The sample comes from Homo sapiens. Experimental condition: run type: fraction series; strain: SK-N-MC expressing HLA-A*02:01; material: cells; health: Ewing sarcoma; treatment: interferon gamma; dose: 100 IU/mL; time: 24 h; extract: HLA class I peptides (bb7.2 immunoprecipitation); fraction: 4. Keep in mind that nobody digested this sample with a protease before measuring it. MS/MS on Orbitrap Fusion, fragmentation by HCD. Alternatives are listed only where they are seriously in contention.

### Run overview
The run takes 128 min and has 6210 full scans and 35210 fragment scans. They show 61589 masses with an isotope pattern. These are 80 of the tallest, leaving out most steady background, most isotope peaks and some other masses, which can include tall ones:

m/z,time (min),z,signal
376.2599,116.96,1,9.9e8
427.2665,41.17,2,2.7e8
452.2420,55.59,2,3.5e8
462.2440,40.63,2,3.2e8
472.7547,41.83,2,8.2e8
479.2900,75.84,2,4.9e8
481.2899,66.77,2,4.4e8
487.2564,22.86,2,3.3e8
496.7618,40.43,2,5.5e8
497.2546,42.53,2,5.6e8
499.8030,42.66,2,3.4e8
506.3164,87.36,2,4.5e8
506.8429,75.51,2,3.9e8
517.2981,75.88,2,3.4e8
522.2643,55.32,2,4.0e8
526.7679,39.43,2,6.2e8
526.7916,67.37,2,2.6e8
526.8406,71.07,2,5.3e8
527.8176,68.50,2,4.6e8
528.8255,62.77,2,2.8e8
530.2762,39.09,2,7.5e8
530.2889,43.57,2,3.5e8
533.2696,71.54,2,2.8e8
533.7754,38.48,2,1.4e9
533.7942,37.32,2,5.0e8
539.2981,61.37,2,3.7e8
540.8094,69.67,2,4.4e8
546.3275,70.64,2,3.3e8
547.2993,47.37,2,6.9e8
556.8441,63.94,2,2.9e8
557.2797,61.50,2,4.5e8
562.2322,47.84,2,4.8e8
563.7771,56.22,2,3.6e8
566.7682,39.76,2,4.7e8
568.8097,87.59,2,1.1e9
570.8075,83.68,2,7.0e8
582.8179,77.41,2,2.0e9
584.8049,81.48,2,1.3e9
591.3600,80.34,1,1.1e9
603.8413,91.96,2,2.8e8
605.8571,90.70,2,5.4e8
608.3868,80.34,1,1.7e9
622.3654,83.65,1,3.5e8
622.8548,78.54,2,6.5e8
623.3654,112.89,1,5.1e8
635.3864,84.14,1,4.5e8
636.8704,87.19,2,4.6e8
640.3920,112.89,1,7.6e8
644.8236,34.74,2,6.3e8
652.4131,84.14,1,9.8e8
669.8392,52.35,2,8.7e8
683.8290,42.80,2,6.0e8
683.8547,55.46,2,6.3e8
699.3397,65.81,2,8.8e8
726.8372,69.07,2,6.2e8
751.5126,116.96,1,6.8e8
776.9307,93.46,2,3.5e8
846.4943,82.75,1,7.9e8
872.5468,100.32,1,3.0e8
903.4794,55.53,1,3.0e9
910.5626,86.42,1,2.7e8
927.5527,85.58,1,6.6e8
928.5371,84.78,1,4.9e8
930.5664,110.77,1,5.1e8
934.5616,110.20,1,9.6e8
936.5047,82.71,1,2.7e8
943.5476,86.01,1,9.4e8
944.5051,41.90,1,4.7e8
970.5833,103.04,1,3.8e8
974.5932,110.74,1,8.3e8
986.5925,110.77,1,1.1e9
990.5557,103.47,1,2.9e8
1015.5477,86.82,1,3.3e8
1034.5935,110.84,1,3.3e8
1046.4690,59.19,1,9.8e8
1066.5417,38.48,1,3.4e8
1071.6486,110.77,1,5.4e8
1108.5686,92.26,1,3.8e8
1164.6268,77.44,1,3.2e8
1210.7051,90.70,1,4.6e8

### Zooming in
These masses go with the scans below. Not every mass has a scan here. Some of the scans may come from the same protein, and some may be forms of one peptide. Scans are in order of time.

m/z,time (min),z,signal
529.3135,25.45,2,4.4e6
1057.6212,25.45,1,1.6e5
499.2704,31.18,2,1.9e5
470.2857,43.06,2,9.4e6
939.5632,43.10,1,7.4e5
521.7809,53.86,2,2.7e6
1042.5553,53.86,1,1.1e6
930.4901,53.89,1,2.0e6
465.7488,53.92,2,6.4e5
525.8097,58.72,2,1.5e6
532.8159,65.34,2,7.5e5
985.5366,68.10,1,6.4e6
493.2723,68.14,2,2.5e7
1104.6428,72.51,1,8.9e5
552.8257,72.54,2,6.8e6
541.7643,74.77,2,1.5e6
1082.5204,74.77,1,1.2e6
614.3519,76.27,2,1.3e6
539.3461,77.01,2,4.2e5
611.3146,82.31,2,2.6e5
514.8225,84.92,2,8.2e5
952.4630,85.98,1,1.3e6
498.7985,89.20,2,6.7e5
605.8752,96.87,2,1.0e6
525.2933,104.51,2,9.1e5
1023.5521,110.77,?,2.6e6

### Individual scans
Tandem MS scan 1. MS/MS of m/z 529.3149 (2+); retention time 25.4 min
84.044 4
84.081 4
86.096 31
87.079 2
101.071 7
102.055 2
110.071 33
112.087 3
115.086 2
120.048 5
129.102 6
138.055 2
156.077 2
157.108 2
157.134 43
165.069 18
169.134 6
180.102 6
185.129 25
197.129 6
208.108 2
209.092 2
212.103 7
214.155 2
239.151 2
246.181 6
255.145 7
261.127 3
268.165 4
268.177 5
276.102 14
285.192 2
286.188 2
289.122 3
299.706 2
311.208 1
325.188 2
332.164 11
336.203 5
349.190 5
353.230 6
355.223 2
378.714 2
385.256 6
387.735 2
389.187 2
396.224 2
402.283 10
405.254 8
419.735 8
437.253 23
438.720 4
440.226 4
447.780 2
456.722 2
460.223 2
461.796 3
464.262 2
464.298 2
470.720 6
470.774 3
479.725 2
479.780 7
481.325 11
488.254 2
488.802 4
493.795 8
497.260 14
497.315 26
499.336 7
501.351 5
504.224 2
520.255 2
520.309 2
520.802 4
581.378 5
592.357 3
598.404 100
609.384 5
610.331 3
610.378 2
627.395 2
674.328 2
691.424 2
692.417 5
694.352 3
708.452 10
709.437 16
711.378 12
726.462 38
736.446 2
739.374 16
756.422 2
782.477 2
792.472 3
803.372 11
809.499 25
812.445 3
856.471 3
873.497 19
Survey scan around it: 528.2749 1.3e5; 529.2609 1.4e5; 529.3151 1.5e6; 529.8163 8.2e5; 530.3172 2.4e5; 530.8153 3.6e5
Fragment ions: y2 at 246.181, y3 at 402.283, y4 at 501.351, y5 at 598.404, y5++ at 299.706, y6 at 726.462, y7 at 873.497, y7++ at 437.253, y8++ at 493.795, b2 at 185.129, b3 at 332.164, b4 at 460.223, b7 at 812.445, b8++ at 470.774, y3-NH3 at 385.256, y5-NH3 at 581.378, y6-NH3 at 709.437, y6-NH3++ at 355.223, y7-CH4SO at 809.499, y7-NH3 at 856.471, y7-CH4SO++ at 405.254, y8-CH4SO++ at 461.796, b3-CH4SO at 268.165, b4-CH4SO at 396.224, a2 at 157.134, prec-CH4SO++ at 497.315, prec-H2O++ at 520.309, prec-NH3++ at 520.802, internal PV-CO at 169.134, internal PV at 197.129, internal LM[Oxidation] at 261.127, internal M[Oxidation]Q at 276.102, internal QPV at 325.188, internal PVR at 353.230, internal LM[Oxidation]Q at 389.187, internal PVRK at 481.325, Q-NH3 immonium at 84.044, K-NH3 immonium at 84.081, L/I immonium at 86.096, Q immonium at 101.071, R-NH3 immonium at 112.087
Call: ALM[Oxidation]QPVRKV
Confidence in the match: near certain, 99%

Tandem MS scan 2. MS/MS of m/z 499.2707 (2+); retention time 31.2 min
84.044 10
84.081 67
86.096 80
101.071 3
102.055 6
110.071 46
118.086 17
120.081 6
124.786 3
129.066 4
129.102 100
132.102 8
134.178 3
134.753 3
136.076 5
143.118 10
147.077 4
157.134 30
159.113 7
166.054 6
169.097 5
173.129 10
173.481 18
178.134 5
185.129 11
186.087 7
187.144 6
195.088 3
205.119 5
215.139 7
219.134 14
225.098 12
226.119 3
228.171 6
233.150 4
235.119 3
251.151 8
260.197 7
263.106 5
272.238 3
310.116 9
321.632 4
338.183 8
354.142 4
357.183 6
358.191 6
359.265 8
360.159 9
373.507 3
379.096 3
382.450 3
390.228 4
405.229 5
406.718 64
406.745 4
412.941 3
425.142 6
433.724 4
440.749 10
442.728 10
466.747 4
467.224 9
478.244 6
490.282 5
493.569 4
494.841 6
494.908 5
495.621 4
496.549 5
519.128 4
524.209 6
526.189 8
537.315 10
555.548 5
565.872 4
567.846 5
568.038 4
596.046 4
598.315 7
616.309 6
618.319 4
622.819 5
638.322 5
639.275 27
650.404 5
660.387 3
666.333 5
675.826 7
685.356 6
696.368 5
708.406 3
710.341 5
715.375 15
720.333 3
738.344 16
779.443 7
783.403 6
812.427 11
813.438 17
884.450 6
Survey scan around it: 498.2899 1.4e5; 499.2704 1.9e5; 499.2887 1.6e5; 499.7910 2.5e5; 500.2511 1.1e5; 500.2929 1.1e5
Fragment ions: y1 at 132.102, y2 at 260.197, y3 at 359.265, y7 at 783.403, y8 at 884.450, y8++ at 442.728, b2 at 215.139, b4 at 467.224, b6 at 639.275, b7 at 738.344, b8++ at 433.724, b7-H2O at 720.333, a2 at 187.144, internal DHG at 310.116, internal TDH at 354.142, internal DHGD at 425.142, K-NH3 immonium at 84.081, L/I immonium at 86.096, H immonium at 110.071
Call: LTDHGDVKL
Confidence in the match: very likely, 90%

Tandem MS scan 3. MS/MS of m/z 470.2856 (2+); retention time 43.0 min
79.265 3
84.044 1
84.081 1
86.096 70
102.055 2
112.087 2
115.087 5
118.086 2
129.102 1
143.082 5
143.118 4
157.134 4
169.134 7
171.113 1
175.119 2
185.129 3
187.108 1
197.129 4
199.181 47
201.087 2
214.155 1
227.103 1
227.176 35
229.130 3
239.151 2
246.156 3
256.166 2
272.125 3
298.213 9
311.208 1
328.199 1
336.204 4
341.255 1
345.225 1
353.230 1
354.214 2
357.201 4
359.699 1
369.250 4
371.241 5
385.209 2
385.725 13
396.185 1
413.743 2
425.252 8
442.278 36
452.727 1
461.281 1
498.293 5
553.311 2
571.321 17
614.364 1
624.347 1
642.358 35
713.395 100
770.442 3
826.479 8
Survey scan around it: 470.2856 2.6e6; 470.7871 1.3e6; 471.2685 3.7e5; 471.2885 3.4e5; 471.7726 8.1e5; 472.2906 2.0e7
Fragment ions: y2 at 246.156, y3 at 345.225, y4 at 442.278, y5 at 571.321, y6 at 642.358, y7 at 713.395, y7++ at 357.201, y8 at 826.479, y8++ at 413.743, b2 at 227.176, b3 at 298.213, b4 at 369.250, b5 at 498.293, y2-NH3 at 229.130, y3-NH3 at 328.199, y4-NH3 at 425.252, y5-H2O at 553.311, y6-H2O at 624.347, a2 at 199.181, a4 at 341.255, prec-H2O++ at 461.281, internal AA-CO at 115.087, internal AA at 143.082, internal LA-CO at 157.134, internal PV-CO at 169.134, internal LA at 185.129, internal PV at 197.129, internal AE at 201.087, internal EP at 227.103, internal LAA at 256.166, internal AAE at 272.125, internal PVR at 353.230, internal LAAE at 385.209, E-H2O immonium at 84.044, L/I immonium at 86.096, E immonium at 102.055, R-NH3 immonium at 112.087
Call: LLAAEPVRA
Confidence in the match: near certain, 99%

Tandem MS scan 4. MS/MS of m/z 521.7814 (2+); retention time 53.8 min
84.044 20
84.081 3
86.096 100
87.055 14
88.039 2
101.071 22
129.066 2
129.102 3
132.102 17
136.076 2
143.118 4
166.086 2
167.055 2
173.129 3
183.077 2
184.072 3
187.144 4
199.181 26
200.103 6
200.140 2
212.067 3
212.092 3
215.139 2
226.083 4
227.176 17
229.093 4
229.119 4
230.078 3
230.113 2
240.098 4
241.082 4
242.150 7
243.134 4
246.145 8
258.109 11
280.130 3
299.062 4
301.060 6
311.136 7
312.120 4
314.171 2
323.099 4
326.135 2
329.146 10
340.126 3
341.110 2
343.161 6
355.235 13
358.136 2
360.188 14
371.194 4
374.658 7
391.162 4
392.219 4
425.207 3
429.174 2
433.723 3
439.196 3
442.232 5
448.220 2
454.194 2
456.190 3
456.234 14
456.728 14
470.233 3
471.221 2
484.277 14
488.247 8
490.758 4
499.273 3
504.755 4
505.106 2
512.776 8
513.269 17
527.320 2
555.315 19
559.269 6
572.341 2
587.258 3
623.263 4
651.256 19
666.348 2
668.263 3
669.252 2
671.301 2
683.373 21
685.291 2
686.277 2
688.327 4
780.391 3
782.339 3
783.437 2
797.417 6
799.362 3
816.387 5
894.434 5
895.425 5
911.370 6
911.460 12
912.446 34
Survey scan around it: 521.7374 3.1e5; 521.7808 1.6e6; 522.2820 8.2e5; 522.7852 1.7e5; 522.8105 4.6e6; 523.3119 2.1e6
Fragment ions: y1 at 132.102, y2 at 246.145, y3 at 360.188, y4 at 488.247, y6 at 688.327, y7 at 816.387, b2 at 227.176, b3 at 355.235, b4 at 484.277, b5 at 555.315, b6 at 683.373, b7 at 797.417, b8 at 911.460, y2-NH3 at 229.119, y3-NH3 at 343.161, y4-H2O at 470.233, y4-NH3 at 471.221, y6-NH3 at 671.301, y7-NH3 at 799.362, y8-NH3 at 912.446, b6-NH3 at 666.348, b7-NH3 at 780.391, b8-NH3 at 894.434, a2 at 199.181, a5 at 527.320, prec-H2O++ at 512.776, prec-NH3++ at 513.269, internal AQ at 200.103, internal NN at 229.093, internal QE-CO at 230.113, internal QE-H2O at 240.098, internal LQ at 242.150, internal QE at 258.109, internal QEA-H2O at 311.136, internal QEA at 329.146, internal LQE at 371.194, internal LQEA at 442.232, E-H2O immonium at 84.044, L/I immonium at 86.096, N immonium at 87.055, Q immonium at 101.071
Call: LLQEAQNNL
Confidence in the match: near certain, 99%

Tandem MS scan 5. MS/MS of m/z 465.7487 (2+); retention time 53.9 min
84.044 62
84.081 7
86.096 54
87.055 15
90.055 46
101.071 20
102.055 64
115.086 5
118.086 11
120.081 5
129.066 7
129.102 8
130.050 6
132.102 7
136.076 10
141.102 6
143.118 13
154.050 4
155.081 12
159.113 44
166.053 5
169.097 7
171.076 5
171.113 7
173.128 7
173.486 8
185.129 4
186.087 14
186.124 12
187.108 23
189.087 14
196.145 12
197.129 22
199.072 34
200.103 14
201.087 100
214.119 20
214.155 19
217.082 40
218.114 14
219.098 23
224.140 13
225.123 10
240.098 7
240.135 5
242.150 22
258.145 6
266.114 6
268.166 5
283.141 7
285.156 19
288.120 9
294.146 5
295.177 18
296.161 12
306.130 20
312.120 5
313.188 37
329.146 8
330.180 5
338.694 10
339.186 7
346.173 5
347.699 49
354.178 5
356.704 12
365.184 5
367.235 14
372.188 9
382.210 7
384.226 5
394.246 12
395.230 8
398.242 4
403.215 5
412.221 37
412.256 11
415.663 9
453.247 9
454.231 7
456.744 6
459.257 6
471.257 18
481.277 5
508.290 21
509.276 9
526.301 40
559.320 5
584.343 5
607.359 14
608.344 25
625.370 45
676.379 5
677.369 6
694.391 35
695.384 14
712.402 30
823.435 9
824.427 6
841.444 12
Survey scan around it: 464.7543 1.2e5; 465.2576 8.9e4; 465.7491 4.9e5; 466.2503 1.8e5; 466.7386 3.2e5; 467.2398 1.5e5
Fragment ions: y1 at 90.055, y2 at 219.098, y3 at 306.130, b2 at 242.150, b3 at 313.188, b4 at 412.256, b5 at 526.301, b6 at 625.370, b7 at 712.402, b8 at 841.444, y2-H2O at 201.087, y3-H2O at 288.120, b2-H2O at 224.140, b2-NH3 at 225.123, b3-H2O at 295.177, b3-NH3 at 296.161, b4-H2O at 394.246, b4-NH3 at 395.230, b5-H2O at 508.290, b5-NH3 at 509.276, b6-H2O at 607.359, b6-NH3 at 608.344, b7-H2O at 694.391, b8-H2O at 823.435, a1 at 101.071, a2 at 214.155, prec-H2O++ at 456.744, internal AV-CO at 143.118, internal VS-CO at 159.113, internal VS-H2O at 169.097, internal AV at 171.113, internal LA at 185.129, internal VN-CO at 186.124, internal VS at 187.108, internal SE-CO at 189.087, internal SE-H2O at 199.072, internal VN at 214.119, internal SE at 217.082, internal AVN at 285.156, internal AVNV at 384.226, internal LAVN at 398.242, E-H2O immonium at 84.044, L/I immonium at 86.096, N immonium at 87.055, E immonium at 102.055
Call: QLAVNVSEA
Confidence in the match: near certain, 99%

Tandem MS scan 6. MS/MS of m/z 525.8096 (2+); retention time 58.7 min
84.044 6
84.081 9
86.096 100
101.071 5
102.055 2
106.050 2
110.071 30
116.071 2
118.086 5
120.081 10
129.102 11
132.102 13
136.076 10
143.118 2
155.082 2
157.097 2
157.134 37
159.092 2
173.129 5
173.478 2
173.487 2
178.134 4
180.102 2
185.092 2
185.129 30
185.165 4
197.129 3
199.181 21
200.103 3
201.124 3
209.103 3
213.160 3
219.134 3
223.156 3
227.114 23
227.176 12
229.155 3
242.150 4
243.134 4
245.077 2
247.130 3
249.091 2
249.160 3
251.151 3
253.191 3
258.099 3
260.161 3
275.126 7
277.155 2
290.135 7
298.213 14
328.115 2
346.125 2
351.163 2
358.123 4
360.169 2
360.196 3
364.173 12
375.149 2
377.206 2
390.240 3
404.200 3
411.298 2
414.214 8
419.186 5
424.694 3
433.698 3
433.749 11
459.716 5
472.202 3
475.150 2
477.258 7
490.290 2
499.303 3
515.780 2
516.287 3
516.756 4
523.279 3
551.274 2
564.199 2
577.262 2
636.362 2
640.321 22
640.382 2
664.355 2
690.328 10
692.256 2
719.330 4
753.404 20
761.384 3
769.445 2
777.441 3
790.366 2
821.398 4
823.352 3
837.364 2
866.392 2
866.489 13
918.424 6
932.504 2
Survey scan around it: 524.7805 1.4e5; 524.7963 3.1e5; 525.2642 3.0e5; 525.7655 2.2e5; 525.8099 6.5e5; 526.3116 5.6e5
Fragment ions: y2 at 227.114, y3 at 364.173, y4 at 477.258, y5 at 640.321, y6 at 753.404, y6++ at 377.206, y7 at 866.489, y7++ at 433.749, y8++ at 490.290, b2 at 185.129, b3 at 298.213, b4 at 411.298, y2-H2O at 209.103, a2 at 157.134, internal LL-CO at 199.181, internal LH-CO at 223.156, internal LL at 227.176, internal HH-CO at 247.130, internal LY-CO at 249.160, internal LH at 251.151, internal HH at 275.126, internal LY at 277.155, internal LLY at 390.240, internal YLH at 414.214, internal YLHH at 551.274, L/I immonium at 86.096, H immonium at 110.071, Y immonium at 136.076
Call: ALLLYLHHA
Confidence in the match: near certain, 99%

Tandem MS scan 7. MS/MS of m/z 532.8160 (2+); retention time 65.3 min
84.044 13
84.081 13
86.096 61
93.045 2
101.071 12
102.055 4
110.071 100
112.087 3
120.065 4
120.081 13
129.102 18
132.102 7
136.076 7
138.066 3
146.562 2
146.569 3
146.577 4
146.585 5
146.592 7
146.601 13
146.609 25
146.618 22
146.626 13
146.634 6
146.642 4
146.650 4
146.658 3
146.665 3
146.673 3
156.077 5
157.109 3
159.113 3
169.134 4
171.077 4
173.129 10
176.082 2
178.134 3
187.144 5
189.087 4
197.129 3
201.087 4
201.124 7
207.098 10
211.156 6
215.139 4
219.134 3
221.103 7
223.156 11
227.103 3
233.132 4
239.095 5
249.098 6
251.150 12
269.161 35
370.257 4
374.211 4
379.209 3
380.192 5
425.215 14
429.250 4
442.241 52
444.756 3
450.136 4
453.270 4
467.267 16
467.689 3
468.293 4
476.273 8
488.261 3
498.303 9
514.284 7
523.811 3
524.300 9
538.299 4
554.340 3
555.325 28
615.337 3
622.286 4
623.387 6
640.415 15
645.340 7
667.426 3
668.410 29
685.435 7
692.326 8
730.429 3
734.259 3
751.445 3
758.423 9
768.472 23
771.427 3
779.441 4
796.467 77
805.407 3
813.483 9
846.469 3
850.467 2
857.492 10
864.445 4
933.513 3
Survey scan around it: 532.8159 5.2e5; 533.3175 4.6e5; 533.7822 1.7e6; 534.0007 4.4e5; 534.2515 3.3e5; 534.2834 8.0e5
Fragment ions: y1 at 132.102, y2 at 269.161, y5 at 623.387, b4 at 442.241, b5 at 555.325, b6 at 668.410, b7 at 796.467, b8++ at 467.267, y2-H2O at 251.150, y3-H2O at 379.209, y3-NH3 at 380.192, b4-NH3 at 425.215, b5-NH3 at 538.299, b7-NH3 at 779.441, a6 at 640.415, a7 at 768.472, prec-H2O++ at 523.811, prec-NH3++ at 524.300, Q-NH3 immonium at 84.044, L/I immonium at 86.096, Q immonium at 101.071, H immonium at 110.071, R-NH3 immonium at 112.087
Call: RVADLLQHI
Confidence in the match: near certain, 99%

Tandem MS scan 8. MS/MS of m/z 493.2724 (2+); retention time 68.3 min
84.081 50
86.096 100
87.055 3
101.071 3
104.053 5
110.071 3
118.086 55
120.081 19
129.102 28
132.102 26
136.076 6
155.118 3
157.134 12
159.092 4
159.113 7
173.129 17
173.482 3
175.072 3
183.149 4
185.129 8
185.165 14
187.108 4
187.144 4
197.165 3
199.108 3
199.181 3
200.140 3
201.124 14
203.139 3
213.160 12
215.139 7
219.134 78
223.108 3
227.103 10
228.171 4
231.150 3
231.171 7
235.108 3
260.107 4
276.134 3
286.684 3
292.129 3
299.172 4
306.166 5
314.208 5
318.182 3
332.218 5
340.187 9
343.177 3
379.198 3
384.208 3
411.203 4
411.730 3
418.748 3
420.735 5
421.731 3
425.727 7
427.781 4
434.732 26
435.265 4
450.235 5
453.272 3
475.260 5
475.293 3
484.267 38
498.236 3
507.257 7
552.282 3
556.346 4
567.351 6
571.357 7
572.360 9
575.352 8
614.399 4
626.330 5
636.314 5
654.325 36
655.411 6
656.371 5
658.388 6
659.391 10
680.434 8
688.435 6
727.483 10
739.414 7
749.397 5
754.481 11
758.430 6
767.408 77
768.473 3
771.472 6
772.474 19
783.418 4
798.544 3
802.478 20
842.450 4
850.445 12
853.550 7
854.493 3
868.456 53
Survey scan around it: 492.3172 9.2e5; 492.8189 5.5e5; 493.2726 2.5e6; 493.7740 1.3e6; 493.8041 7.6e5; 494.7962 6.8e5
Fragment ions: y1 at 118.086, y2 at 219.134, y3 at 332.218, b3 at 379.198, b4 at 450.235, b5 at 507.257, b6 at 654.325, b7 at 767.408, b7++ at 384.208, b8 at 868.456, b8++ at 434.732, y2-H2O at 201.124, y3-H2O at 314.208, b2-NH3 at 199.108, b6-H2O at 636.314, b7-H2O at 749.397, b8-H2O at 850.445, b8-H2O++ at 425.727, a6 at 626.330, a7 at 739.414, prec-H2O++ at 484.267, internal LT-CO at 187.144, internal LT at 215.139, internal YA at 235.108, internal AGF at 276.134, internal YAG at 292.129, internal GFL at 318.182, K-NH3 immonium at 84.081, L/I immonium at 86.096, F immonium at 120.081, Y immonium at 136.076
Call: KSYAGFLTV
Confidence in the match: near certain, 99%

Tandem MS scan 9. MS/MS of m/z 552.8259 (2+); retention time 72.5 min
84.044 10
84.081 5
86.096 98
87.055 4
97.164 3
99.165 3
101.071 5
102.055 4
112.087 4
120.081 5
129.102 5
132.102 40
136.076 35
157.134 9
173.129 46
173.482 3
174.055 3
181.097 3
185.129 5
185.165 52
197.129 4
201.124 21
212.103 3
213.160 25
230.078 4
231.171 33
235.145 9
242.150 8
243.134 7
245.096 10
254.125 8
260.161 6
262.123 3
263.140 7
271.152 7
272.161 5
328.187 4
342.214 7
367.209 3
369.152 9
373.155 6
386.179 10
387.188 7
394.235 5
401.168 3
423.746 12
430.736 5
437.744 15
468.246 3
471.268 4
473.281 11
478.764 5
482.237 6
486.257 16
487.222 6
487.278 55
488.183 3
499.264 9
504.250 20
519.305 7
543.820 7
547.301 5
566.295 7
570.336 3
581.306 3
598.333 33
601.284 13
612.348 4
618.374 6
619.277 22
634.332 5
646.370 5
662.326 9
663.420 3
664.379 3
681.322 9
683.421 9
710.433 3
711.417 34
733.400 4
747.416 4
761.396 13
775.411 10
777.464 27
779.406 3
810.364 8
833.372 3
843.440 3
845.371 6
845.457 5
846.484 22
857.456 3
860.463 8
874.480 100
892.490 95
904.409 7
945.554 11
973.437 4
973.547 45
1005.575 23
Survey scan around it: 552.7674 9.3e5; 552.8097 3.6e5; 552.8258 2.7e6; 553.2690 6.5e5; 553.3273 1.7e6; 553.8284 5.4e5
Fragment ions: y1 at 132.102, y2 at 231.171, y3 at 394.235, y5 at 663.420, y6 at 777.464, y7 at 892.490, y8 at 1005.575, b2 at 213.160, b3 at 328.187, b5 at 598.333, b6 at 711.417, b7 at 874.480, b7++ at 437.744, b8 at 973.547, b8++ at 487.278, b5-NH3 at 581.306, b7-NH3 at 857.456, b8-NH3++ at 478.764, a2 at 185.165, a5 at 570.336, a6 at 683.421, a7 at 846.484, a8 at 945.554, prec-H2O++ at 543.820, internal DN at 230.078, internal YV-CO at 235.145, internal YV at 263.140, internal NR at 271.152, internal DNR at 386.179, internal LDNR at 499.264, internal NRIY at 547.301, L/I immonium at 86.096, N immonium at 87.055, R-NH3 immonium at 112.087, Y immonium at 136.076
Call: VLDNRIYVL
Confidence in the match: near certain, 99%
Probable co-eluting peptide: SLADVDPM[Oxidation]QL, 2+, precursor 552.77. Ions: b2 at 201.124, y2 at 260.161, b3 at 272.161, b4 at 387.188, b5 at 486.257, y4 at 504.250, b6 at 601.284, y5 at 619.277, y7 at 833.372, b8 at 845.371, y8 at 904.409, b9 at 973.437

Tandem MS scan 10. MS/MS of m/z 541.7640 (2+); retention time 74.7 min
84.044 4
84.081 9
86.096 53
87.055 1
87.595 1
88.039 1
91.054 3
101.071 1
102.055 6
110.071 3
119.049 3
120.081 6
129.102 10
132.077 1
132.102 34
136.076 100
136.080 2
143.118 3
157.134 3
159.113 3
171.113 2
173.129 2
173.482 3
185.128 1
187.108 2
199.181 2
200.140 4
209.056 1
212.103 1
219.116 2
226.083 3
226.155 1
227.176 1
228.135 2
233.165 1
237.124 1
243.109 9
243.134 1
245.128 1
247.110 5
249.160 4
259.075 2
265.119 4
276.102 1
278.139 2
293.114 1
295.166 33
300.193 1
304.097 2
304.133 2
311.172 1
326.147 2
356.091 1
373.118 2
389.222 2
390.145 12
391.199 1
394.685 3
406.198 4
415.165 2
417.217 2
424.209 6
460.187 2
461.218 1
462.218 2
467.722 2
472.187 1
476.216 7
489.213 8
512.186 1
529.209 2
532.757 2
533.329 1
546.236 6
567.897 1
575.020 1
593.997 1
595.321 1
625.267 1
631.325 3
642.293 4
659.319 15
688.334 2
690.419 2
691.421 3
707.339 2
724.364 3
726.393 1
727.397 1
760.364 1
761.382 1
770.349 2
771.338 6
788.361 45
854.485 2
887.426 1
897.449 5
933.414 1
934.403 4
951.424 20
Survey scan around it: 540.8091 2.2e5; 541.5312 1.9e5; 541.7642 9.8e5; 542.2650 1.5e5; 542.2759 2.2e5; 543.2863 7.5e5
Fragment ions: y1 at 132.102, y2 at 295.166, y3 at 424.209, b2 at 243.109, b3 at 390.145, b4 at 489.213, b5 at 546.236, b6 at 659.319, b7 at 788.361, b8 at 951.424, y3-H2O at 406.198, b2-NH3 at 226.083, b3-CH4SO at 326.147, b3-NH3 at 373.118, b4-NH3 at 472.187, b5-NH3 at 529.209, b6-CH4SO at 595.321, b6-NH3 at 642.293, b7-CH4SO at 724.364, b7-H2O at 770.349, b7-NH3 at 771.338, b8-CH4SO at 887.426, b8-H2O at 933.414, b8-NH3 at 934.403, a1 at 87.055, a4 at 461.218, a6 at 631.325, a7 at 760.364, prec-H2O++ at 532.757, internal GI-CO at 143.118, internal GI at 171.113, internal M[Oxidation]V-CO at 219.116, internal IE at 243.134, internal M[Oxidation]V at 247.110, internal EY-CO at 265.119, internal QM[Oxidation] at 276.102, internal EY at 293.114, internal M[Oxidation]VG at 304.133, internal M[Oxidation]VGI at 417.217, E-H2O immonium at 84.044, L/I immonium at 86.096, Q immonium at 101.071, E immonium at 102.055, Y immonium at 136.076
Call: NQM[Oxidation]VGIEYI
Confidence in the match: near certain, 99%

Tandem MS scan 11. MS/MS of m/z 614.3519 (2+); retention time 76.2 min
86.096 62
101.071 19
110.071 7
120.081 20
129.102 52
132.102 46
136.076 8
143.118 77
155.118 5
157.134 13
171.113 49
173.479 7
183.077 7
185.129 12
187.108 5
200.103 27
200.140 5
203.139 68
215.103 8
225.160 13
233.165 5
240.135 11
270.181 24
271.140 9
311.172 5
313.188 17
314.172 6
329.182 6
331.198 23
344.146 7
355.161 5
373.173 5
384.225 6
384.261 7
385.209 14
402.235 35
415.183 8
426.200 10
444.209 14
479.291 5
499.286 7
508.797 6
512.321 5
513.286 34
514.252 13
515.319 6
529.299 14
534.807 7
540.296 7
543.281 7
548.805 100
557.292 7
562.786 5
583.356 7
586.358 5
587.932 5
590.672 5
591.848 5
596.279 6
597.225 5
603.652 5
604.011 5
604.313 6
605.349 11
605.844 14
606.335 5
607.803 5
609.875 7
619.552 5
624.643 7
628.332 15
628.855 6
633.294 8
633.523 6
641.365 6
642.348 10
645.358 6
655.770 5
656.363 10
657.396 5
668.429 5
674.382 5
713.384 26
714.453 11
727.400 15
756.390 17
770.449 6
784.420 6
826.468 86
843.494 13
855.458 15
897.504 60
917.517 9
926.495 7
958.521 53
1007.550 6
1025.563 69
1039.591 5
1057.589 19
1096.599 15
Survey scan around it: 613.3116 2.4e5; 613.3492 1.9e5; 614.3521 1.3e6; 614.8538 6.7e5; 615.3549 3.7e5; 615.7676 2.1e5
Fragment ions: y1 at 132.102, y2 at 203.139, y3 at 331.198, y4 at 402.235, y5 at 515.319, y6 at 586.358, y7 at 714.453, y8 at 843.494, y9 at 958.521, y10 at 1057.589, y10++ at 529.299, b2 at 171.113, b3 at 270.181, b4 at 385.209, b5 at 514.252, b6 at 642.348, b7 at 713.384, b8 at 826.468, b9 at 897.504, b10 at 1025.563, b10++ at 513.286, b11 at 1096.599, b11++ at 548.805, y2-H2O at 185.129, y3-H2O at 313.188, y3-NH3 at 314.172, y4-H2O at 384.225, b10-H2O at 1007.550, b11-NH3++ at 540.296, a2 at 143.118, prec-H2O++ at 605.349, prec-NH3++ at 605.844, internal VD-CO at 187.108, internal AQ at 200.103, internal KA at 200.140, internal VD at 215.103, internal AQA at 271.140, internal EKA-H2O at 311.172, internal EKA at 329.182, internal VDE at 344.146, internal DEK-H2O at 355.161, internal DEK at 373.173, internal KALA at 384.261, internal DEKA at 444.209, L/I immonium at 86.096, Q immonium at 101.071
Call: GLVDEKALAQAL
Confidence in the match: near certain, 99%

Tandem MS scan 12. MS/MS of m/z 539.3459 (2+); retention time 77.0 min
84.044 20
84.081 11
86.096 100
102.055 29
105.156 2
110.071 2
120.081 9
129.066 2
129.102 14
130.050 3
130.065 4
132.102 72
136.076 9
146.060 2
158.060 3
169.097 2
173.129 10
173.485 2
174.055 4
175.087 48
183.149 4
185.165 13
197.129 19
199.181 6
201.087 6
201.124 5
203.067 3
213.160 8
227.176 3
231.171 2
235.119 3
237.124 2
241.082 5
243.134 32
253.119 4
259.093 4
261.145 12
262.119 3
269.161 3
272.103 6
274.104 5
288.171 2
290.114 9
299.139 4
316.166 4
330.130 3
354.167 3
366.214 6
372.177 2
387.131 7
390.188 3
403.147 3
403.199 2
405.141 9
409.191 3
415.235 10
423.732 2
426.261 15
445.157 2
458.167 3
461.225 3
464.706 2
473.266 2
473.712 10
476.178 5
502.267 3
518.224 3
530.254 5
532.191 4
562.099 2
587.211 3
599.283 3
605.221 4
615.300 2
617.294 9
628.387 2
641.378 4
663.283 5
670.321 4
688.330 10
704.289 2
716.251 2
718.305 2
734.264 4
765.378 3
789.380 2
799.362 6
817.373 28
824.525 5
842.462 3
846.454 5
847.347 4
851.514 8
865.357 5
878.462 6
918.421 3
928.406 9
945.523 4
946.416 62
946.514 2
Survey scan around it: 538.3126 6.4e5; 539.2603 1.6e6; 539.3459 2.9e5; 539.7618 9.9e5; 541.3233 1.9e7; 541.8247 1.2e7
Fragment ions: y1 at 132.102, y2 at 269.161, y3 at 366.214, y5 at 641.378, y7 at 851.514, y7++ at 426.261, b2 at 227.176, a2 at 199.181, K-NH3 immonium at 84.081, L/I immonium at 86.096, H immonium at 110.071, F immonium at 120.081
Call: ILPIKFPHL
Confidence in the match: very likely, 95%

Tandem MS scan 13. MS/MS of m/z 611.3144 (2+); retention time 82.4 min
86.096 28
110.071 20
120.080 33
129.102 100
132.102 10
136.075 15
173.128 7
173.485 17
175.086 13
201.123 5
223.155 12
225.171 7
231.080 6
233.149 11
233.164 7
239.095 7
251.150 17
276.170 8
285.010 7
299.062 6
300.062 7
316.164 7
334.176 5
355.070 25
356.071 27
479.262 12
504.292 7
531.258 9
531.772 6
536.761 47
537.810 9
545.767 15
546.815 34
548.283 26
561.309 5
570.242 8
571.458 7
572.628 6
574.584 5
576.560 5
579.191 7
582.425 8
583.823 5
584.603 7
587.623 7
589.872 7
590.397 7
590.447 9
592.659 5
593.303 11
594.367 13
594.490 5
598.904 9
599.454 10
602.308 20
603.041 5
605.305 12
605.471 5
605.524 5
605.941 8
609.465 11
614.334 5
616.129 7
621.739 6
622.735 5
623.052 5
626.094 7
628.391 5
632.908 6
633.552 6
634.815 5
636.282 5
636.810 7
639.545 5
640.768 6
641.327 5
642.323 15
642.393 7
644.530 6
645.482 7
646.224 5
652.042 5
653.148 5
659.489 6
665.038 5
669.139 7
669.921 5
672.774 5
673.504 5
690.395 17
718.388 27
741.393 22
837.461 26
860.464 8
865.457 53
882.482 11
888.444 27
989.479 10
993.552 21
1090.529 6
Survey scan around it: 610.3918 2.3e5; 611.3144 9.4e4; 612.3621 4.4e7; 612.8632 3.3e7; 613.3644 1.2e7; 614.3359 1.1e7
Fragment ions: y1 at 132.102, y2 at 233.149, b2 at 251.150, b4 at 479.262, b5 at 642.323, b6 at 741.393, b7 at 888.444, b8 at 989.479, b9 at 1090.529, b9++ at 545.767, b9-H2O++ at 536.761, a2 at 223.155, a5 at 614.334, prec-H2O++ at 602.308, L/I immonium at 86.096, H immonium at 110.071, Y immonium at 136.075
Call: HLLDYVM[Oxidation]TTL
Confidence in the match: near certain, 99%

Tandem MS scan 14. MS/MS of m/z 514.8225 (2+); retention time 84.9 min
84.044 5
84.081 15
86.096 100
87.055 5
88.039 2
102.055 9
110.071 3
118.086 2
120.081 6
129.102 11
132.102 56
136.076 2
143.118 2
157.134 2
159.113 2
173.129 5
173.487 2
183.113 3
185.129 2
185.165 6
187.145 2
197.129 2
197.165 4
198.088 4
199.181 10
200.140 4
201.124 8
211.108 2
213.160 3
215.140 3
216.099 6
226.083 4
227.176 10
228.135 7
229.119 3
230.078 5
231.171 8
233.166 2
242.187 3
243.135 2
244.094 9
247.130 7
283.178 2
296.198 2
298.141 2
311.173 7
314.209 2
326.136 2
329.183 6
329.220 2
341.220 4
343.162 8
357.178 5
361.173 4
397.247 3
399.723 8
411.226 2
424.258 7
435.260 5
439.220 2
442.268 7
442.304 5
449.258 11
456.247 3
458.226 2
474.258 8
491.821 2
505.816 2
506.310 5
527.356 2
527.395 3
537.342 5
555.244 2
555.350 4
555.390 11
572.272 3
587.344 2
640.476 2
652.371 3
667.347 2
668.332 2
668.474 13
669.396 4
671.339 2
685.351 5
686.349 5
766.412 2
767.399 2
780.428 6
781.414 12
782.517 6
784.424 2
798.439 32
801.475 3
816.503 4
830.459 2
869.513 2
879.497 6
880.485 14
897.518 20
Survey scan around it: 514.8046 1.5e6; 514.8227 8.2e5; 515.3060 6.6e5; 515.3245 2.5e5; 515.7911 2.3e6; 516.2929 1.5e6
Fragment ions: y1 at 132.102, y2 at 247.130, y3 at 361.173, y4 at 474.258, y5 at 587.344, b2 at 242.187, b3 at 329.220, b4 at 442.304, b5 at 555.390, b6 at 668.474, b7 at 782.517, y2-H2O at 229.119, y3-H2O at 343.162, y4-H2O at 456.247, a5 at 527.395, a6 at 640.476, prec-H2O++ at 505.816, prec-NH3++ at 506.310, internal LSL-H2O at 296.198, internal LSL at 314.209, internal LLN at 341.220, K-NH3 immonium at 84.081, L/I immonium at 86.096, N immonium at 87.055, D immonium at 88.039
Call: KLSLLLNDI
Confidence in the match: near certain, 99%

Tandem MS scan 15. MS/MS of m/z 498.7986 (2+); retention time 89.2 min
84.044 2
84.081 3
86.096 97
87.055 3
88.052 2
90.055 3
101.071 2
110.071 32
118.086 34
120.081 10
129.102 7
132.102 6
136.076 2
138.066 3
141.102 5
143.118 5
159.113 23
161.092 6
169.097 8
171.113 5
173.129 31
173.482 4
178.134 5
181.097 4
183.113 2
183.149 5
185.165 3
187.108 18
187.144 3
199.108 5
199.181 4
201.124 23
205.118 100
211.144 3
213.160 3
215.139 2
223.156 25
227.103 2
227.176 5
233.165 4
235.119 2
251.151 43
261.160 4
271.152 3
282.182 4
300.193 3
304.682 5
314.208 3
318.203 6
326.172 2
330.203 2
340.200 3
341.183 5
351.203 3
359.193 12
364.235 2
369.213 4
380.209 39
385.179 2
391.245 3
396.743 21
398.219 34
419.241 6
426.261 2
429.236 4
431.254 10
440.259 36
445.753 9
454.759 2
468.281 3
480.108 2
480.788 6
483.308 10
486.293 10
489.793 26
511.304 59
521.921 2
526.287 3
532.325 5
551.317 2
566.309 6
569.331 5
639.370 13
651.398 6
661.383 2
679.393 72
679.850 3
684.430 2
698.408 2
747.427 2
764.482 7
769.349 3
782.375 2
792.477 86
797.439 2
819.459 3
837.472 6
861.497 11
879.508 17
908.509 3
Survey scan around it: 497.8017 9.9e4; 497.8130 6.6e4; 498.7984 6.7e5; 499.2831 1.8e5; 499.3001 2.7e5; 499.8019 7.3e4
Fragment ions: y1 at 118.086, y2 at 205.118, y3 at 318.203, y5 at 486.293, b2 at 251.151, b3 at 398.219, b4 at 511.304, b5++ at 304.682, b6 at 679.393, b6++ at 340.200, b7 at 792.477, b7++ at 396.743, b8 at 879.508, b8++ at 440.259, y2-H2O at 187.108, y3-H2O at 300.193, y5-H2O at 468.281, b3-H2O at 380.209, b6-H2O at 661.383, b8-H2O at 861.497, b8-H2O++ at 431.254, a2 at 223.156, a4 at 483.308, a6 at 651.398, a7 at 764.482, prec-H2O++ at 489.793, internal PA-CO at 141.102, internal PA at 169.097, internal LS-CO at 173.129, internal LS-H2O at 183.113, internal IP-CO at 183.149, internal LS at 201.124, internal IP at 211.144, internal LF-CO at 233.165, internal LF at 261.160, internal IPA at 282.182, internal PALS at 369.213, L/I immonium at 86.096, H immonium at 110.071, F immonium at 120.081
Call: HLFIPALSV
Confidence in the match: near certain, 99%

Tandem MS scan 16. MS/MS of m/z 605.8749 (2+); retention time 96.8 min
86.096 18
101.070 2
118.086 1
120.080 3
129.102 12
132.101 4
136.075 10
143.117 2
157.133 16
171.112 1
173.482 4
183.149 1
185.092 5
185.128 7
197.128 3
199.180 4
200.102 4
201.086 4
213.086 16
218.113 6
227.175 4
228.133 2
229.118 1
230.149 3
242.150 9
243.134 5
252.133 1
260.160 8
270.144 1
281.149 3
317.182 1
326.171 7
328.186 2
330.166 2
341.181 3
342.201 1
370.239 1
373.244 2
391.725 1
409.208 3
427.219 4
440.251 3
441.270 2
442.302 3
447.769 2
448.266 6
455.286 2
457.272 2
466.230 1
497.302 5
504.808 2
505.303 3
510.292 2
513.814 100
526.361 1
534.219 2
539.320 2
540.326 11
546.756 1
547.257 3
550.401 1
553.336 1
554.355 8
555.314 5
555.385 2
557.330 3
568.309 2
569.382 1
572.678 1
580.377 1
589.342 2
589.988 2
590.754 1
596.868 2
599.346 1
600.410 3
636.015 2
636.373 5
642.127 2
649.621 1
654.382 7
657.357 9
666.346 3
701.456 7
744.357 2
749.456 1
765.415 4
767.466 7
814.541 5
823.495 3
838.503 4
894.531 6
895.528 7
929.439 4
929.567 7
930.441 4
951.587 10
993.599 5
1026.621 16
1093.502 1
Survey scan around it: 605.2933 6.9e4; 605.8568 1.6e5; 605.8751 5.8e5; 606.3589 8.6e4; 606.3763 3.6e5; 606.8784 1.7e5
Fragment ions: y1 at 132.101, y2 at 260.160, y3 at 373.244, y5 at 600.410, y6 at 701.456, y7 at 814.541, y8 at 929.567, y9 at 1026.621, y9++ at 513.814, b2 at 185.128, b5 at 510.292, b8 at 838.503, b9 at 951.587, b10++ at 540.326, y2-H2O at 242.150, y2-NH3 at 243.134, y4-NH3 at 455.286, y9-H2O++ at 504.808, y9-NH3++ at 505.303, a2 at 157.133, prec-H2O++ at 596.868, internal PD-CO at 185.092, internal PD at 213.086, internal DL at 229.118, internal TK at 230.149, internal LPD at 326.171, internal DLT at 330.166, internal PDLT at 427.219, internal LTKV at 442.302, internal PDLTK at 555.314, internal PDLTKV at 654.382, L/I immonium at 86.096, Q immonium at 101.070
Call: ALPDLTKVIQL
Confidence in the match: near certain, 99%
Probable co-eluting peptide: LLLDVPTAAVQA, 2+, precursor 605.86. Ions: y2 at 218.113, b2 at 227.175, y3 at 317.182, b5 at 554.355, y7 at 657.357, b8 at 823.495, b9 at 894.531, b10 at 993.599

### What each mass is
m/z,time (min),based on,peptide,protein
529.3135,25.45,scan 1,ALM[Oxidation]QPVRKV,VPS4B
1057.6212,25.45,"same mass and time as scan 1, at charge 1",ALM[Oxidation]QPVRKV,VPS4B
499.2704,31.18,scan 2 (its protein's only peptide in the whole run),LTDHGDVKL,MAP4K5 (rests on one peptide)
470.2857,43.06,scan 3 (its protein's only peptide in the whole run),LLAAEPVRA,UBXN6 (rests on one peptide)
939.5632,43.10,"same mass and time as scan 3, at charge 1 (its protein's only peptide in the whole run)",LLAAEPVRA,UBXN6 (rests on one peptide)
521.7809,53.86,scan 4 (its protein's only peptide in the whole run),LLQEAQNNL,IPPK (rests on one peptide)
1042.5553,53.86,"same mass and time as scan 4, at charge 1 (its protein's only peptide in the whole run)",LLQEAQNNL,IPPK (rests on one peptide)
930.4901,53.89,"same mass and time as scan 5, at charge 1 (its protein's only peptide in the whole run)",QLAVNVSEA,EBF1 (rests on one peptide)
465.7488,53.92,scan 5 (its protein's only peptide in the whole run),QLAVNVSEA,EBF1 (rests on one peptide)
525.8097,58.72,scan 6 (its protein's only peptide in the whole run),ALLLYLHHA,VEGFA (rests on one peptide)
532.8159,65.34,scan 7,RVADLLQHI,PTPRK (or a close relative)
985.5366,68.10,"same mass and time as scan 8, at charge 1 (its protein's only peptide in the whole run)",KSYAGFLTV,CPVL (rests on one peptide)
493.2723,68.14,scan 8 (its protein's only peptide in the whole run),KSYAGFLTV,CPVL (rests on one peptide)
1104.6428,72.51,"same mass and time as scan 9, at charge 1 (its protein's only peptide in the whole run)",VLDNRIYVL,KLHL22 (rests on one peptide)
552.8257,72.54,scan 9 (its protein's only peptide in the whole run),VLDNRIYVL,KLHL22 (rests on one peptide)
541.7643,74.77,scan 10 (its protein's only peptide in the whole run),NQM[Oxidation]VGIEYI,MED6 (rests on one peptide)
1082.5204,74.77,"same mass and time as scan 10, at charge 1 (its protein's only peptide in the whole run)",NQM[Oxidation]VGIEYI,MED6 (rests on one peptide)
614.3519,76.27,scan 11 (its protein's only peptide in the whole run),GLVDEKALAQAL,CTBP1 (or a close relative) (rests on one peptide)
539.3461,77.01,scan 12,ILPIKFPHL,VPS4B (or a close relative)
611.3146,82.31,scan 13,HLLDYVM[Oxidation]TTL,TRIP13
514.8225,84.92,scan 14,KLSLLLNDI,TRIP13
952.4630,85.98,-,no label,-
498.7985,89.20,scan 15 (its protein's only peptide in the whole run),HLFIPALSV,IGF2BP3 (rests on one peptide)
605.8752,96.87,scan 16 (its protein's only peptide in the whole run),ALPDLTKVIQL,DNAJC3 (rests on one peptide)
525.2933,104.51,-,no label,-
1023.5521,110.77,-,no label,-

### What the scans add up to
- Scans 1 and 12: 2 peptides of Vacuolar protein sorting-associated protein 4B (VPS4B, O75351). These scans cover residues 151-159 and 348-356 of its 444 residues. 1 of the peptides could also come from a close relative.
- Scans 13 and 14: 2 peptides of Pachytene checkpoint protein 2 homolog (TRIP13, Q15645). These scans cover residues 148-157 and 368-376 of its 432 residues.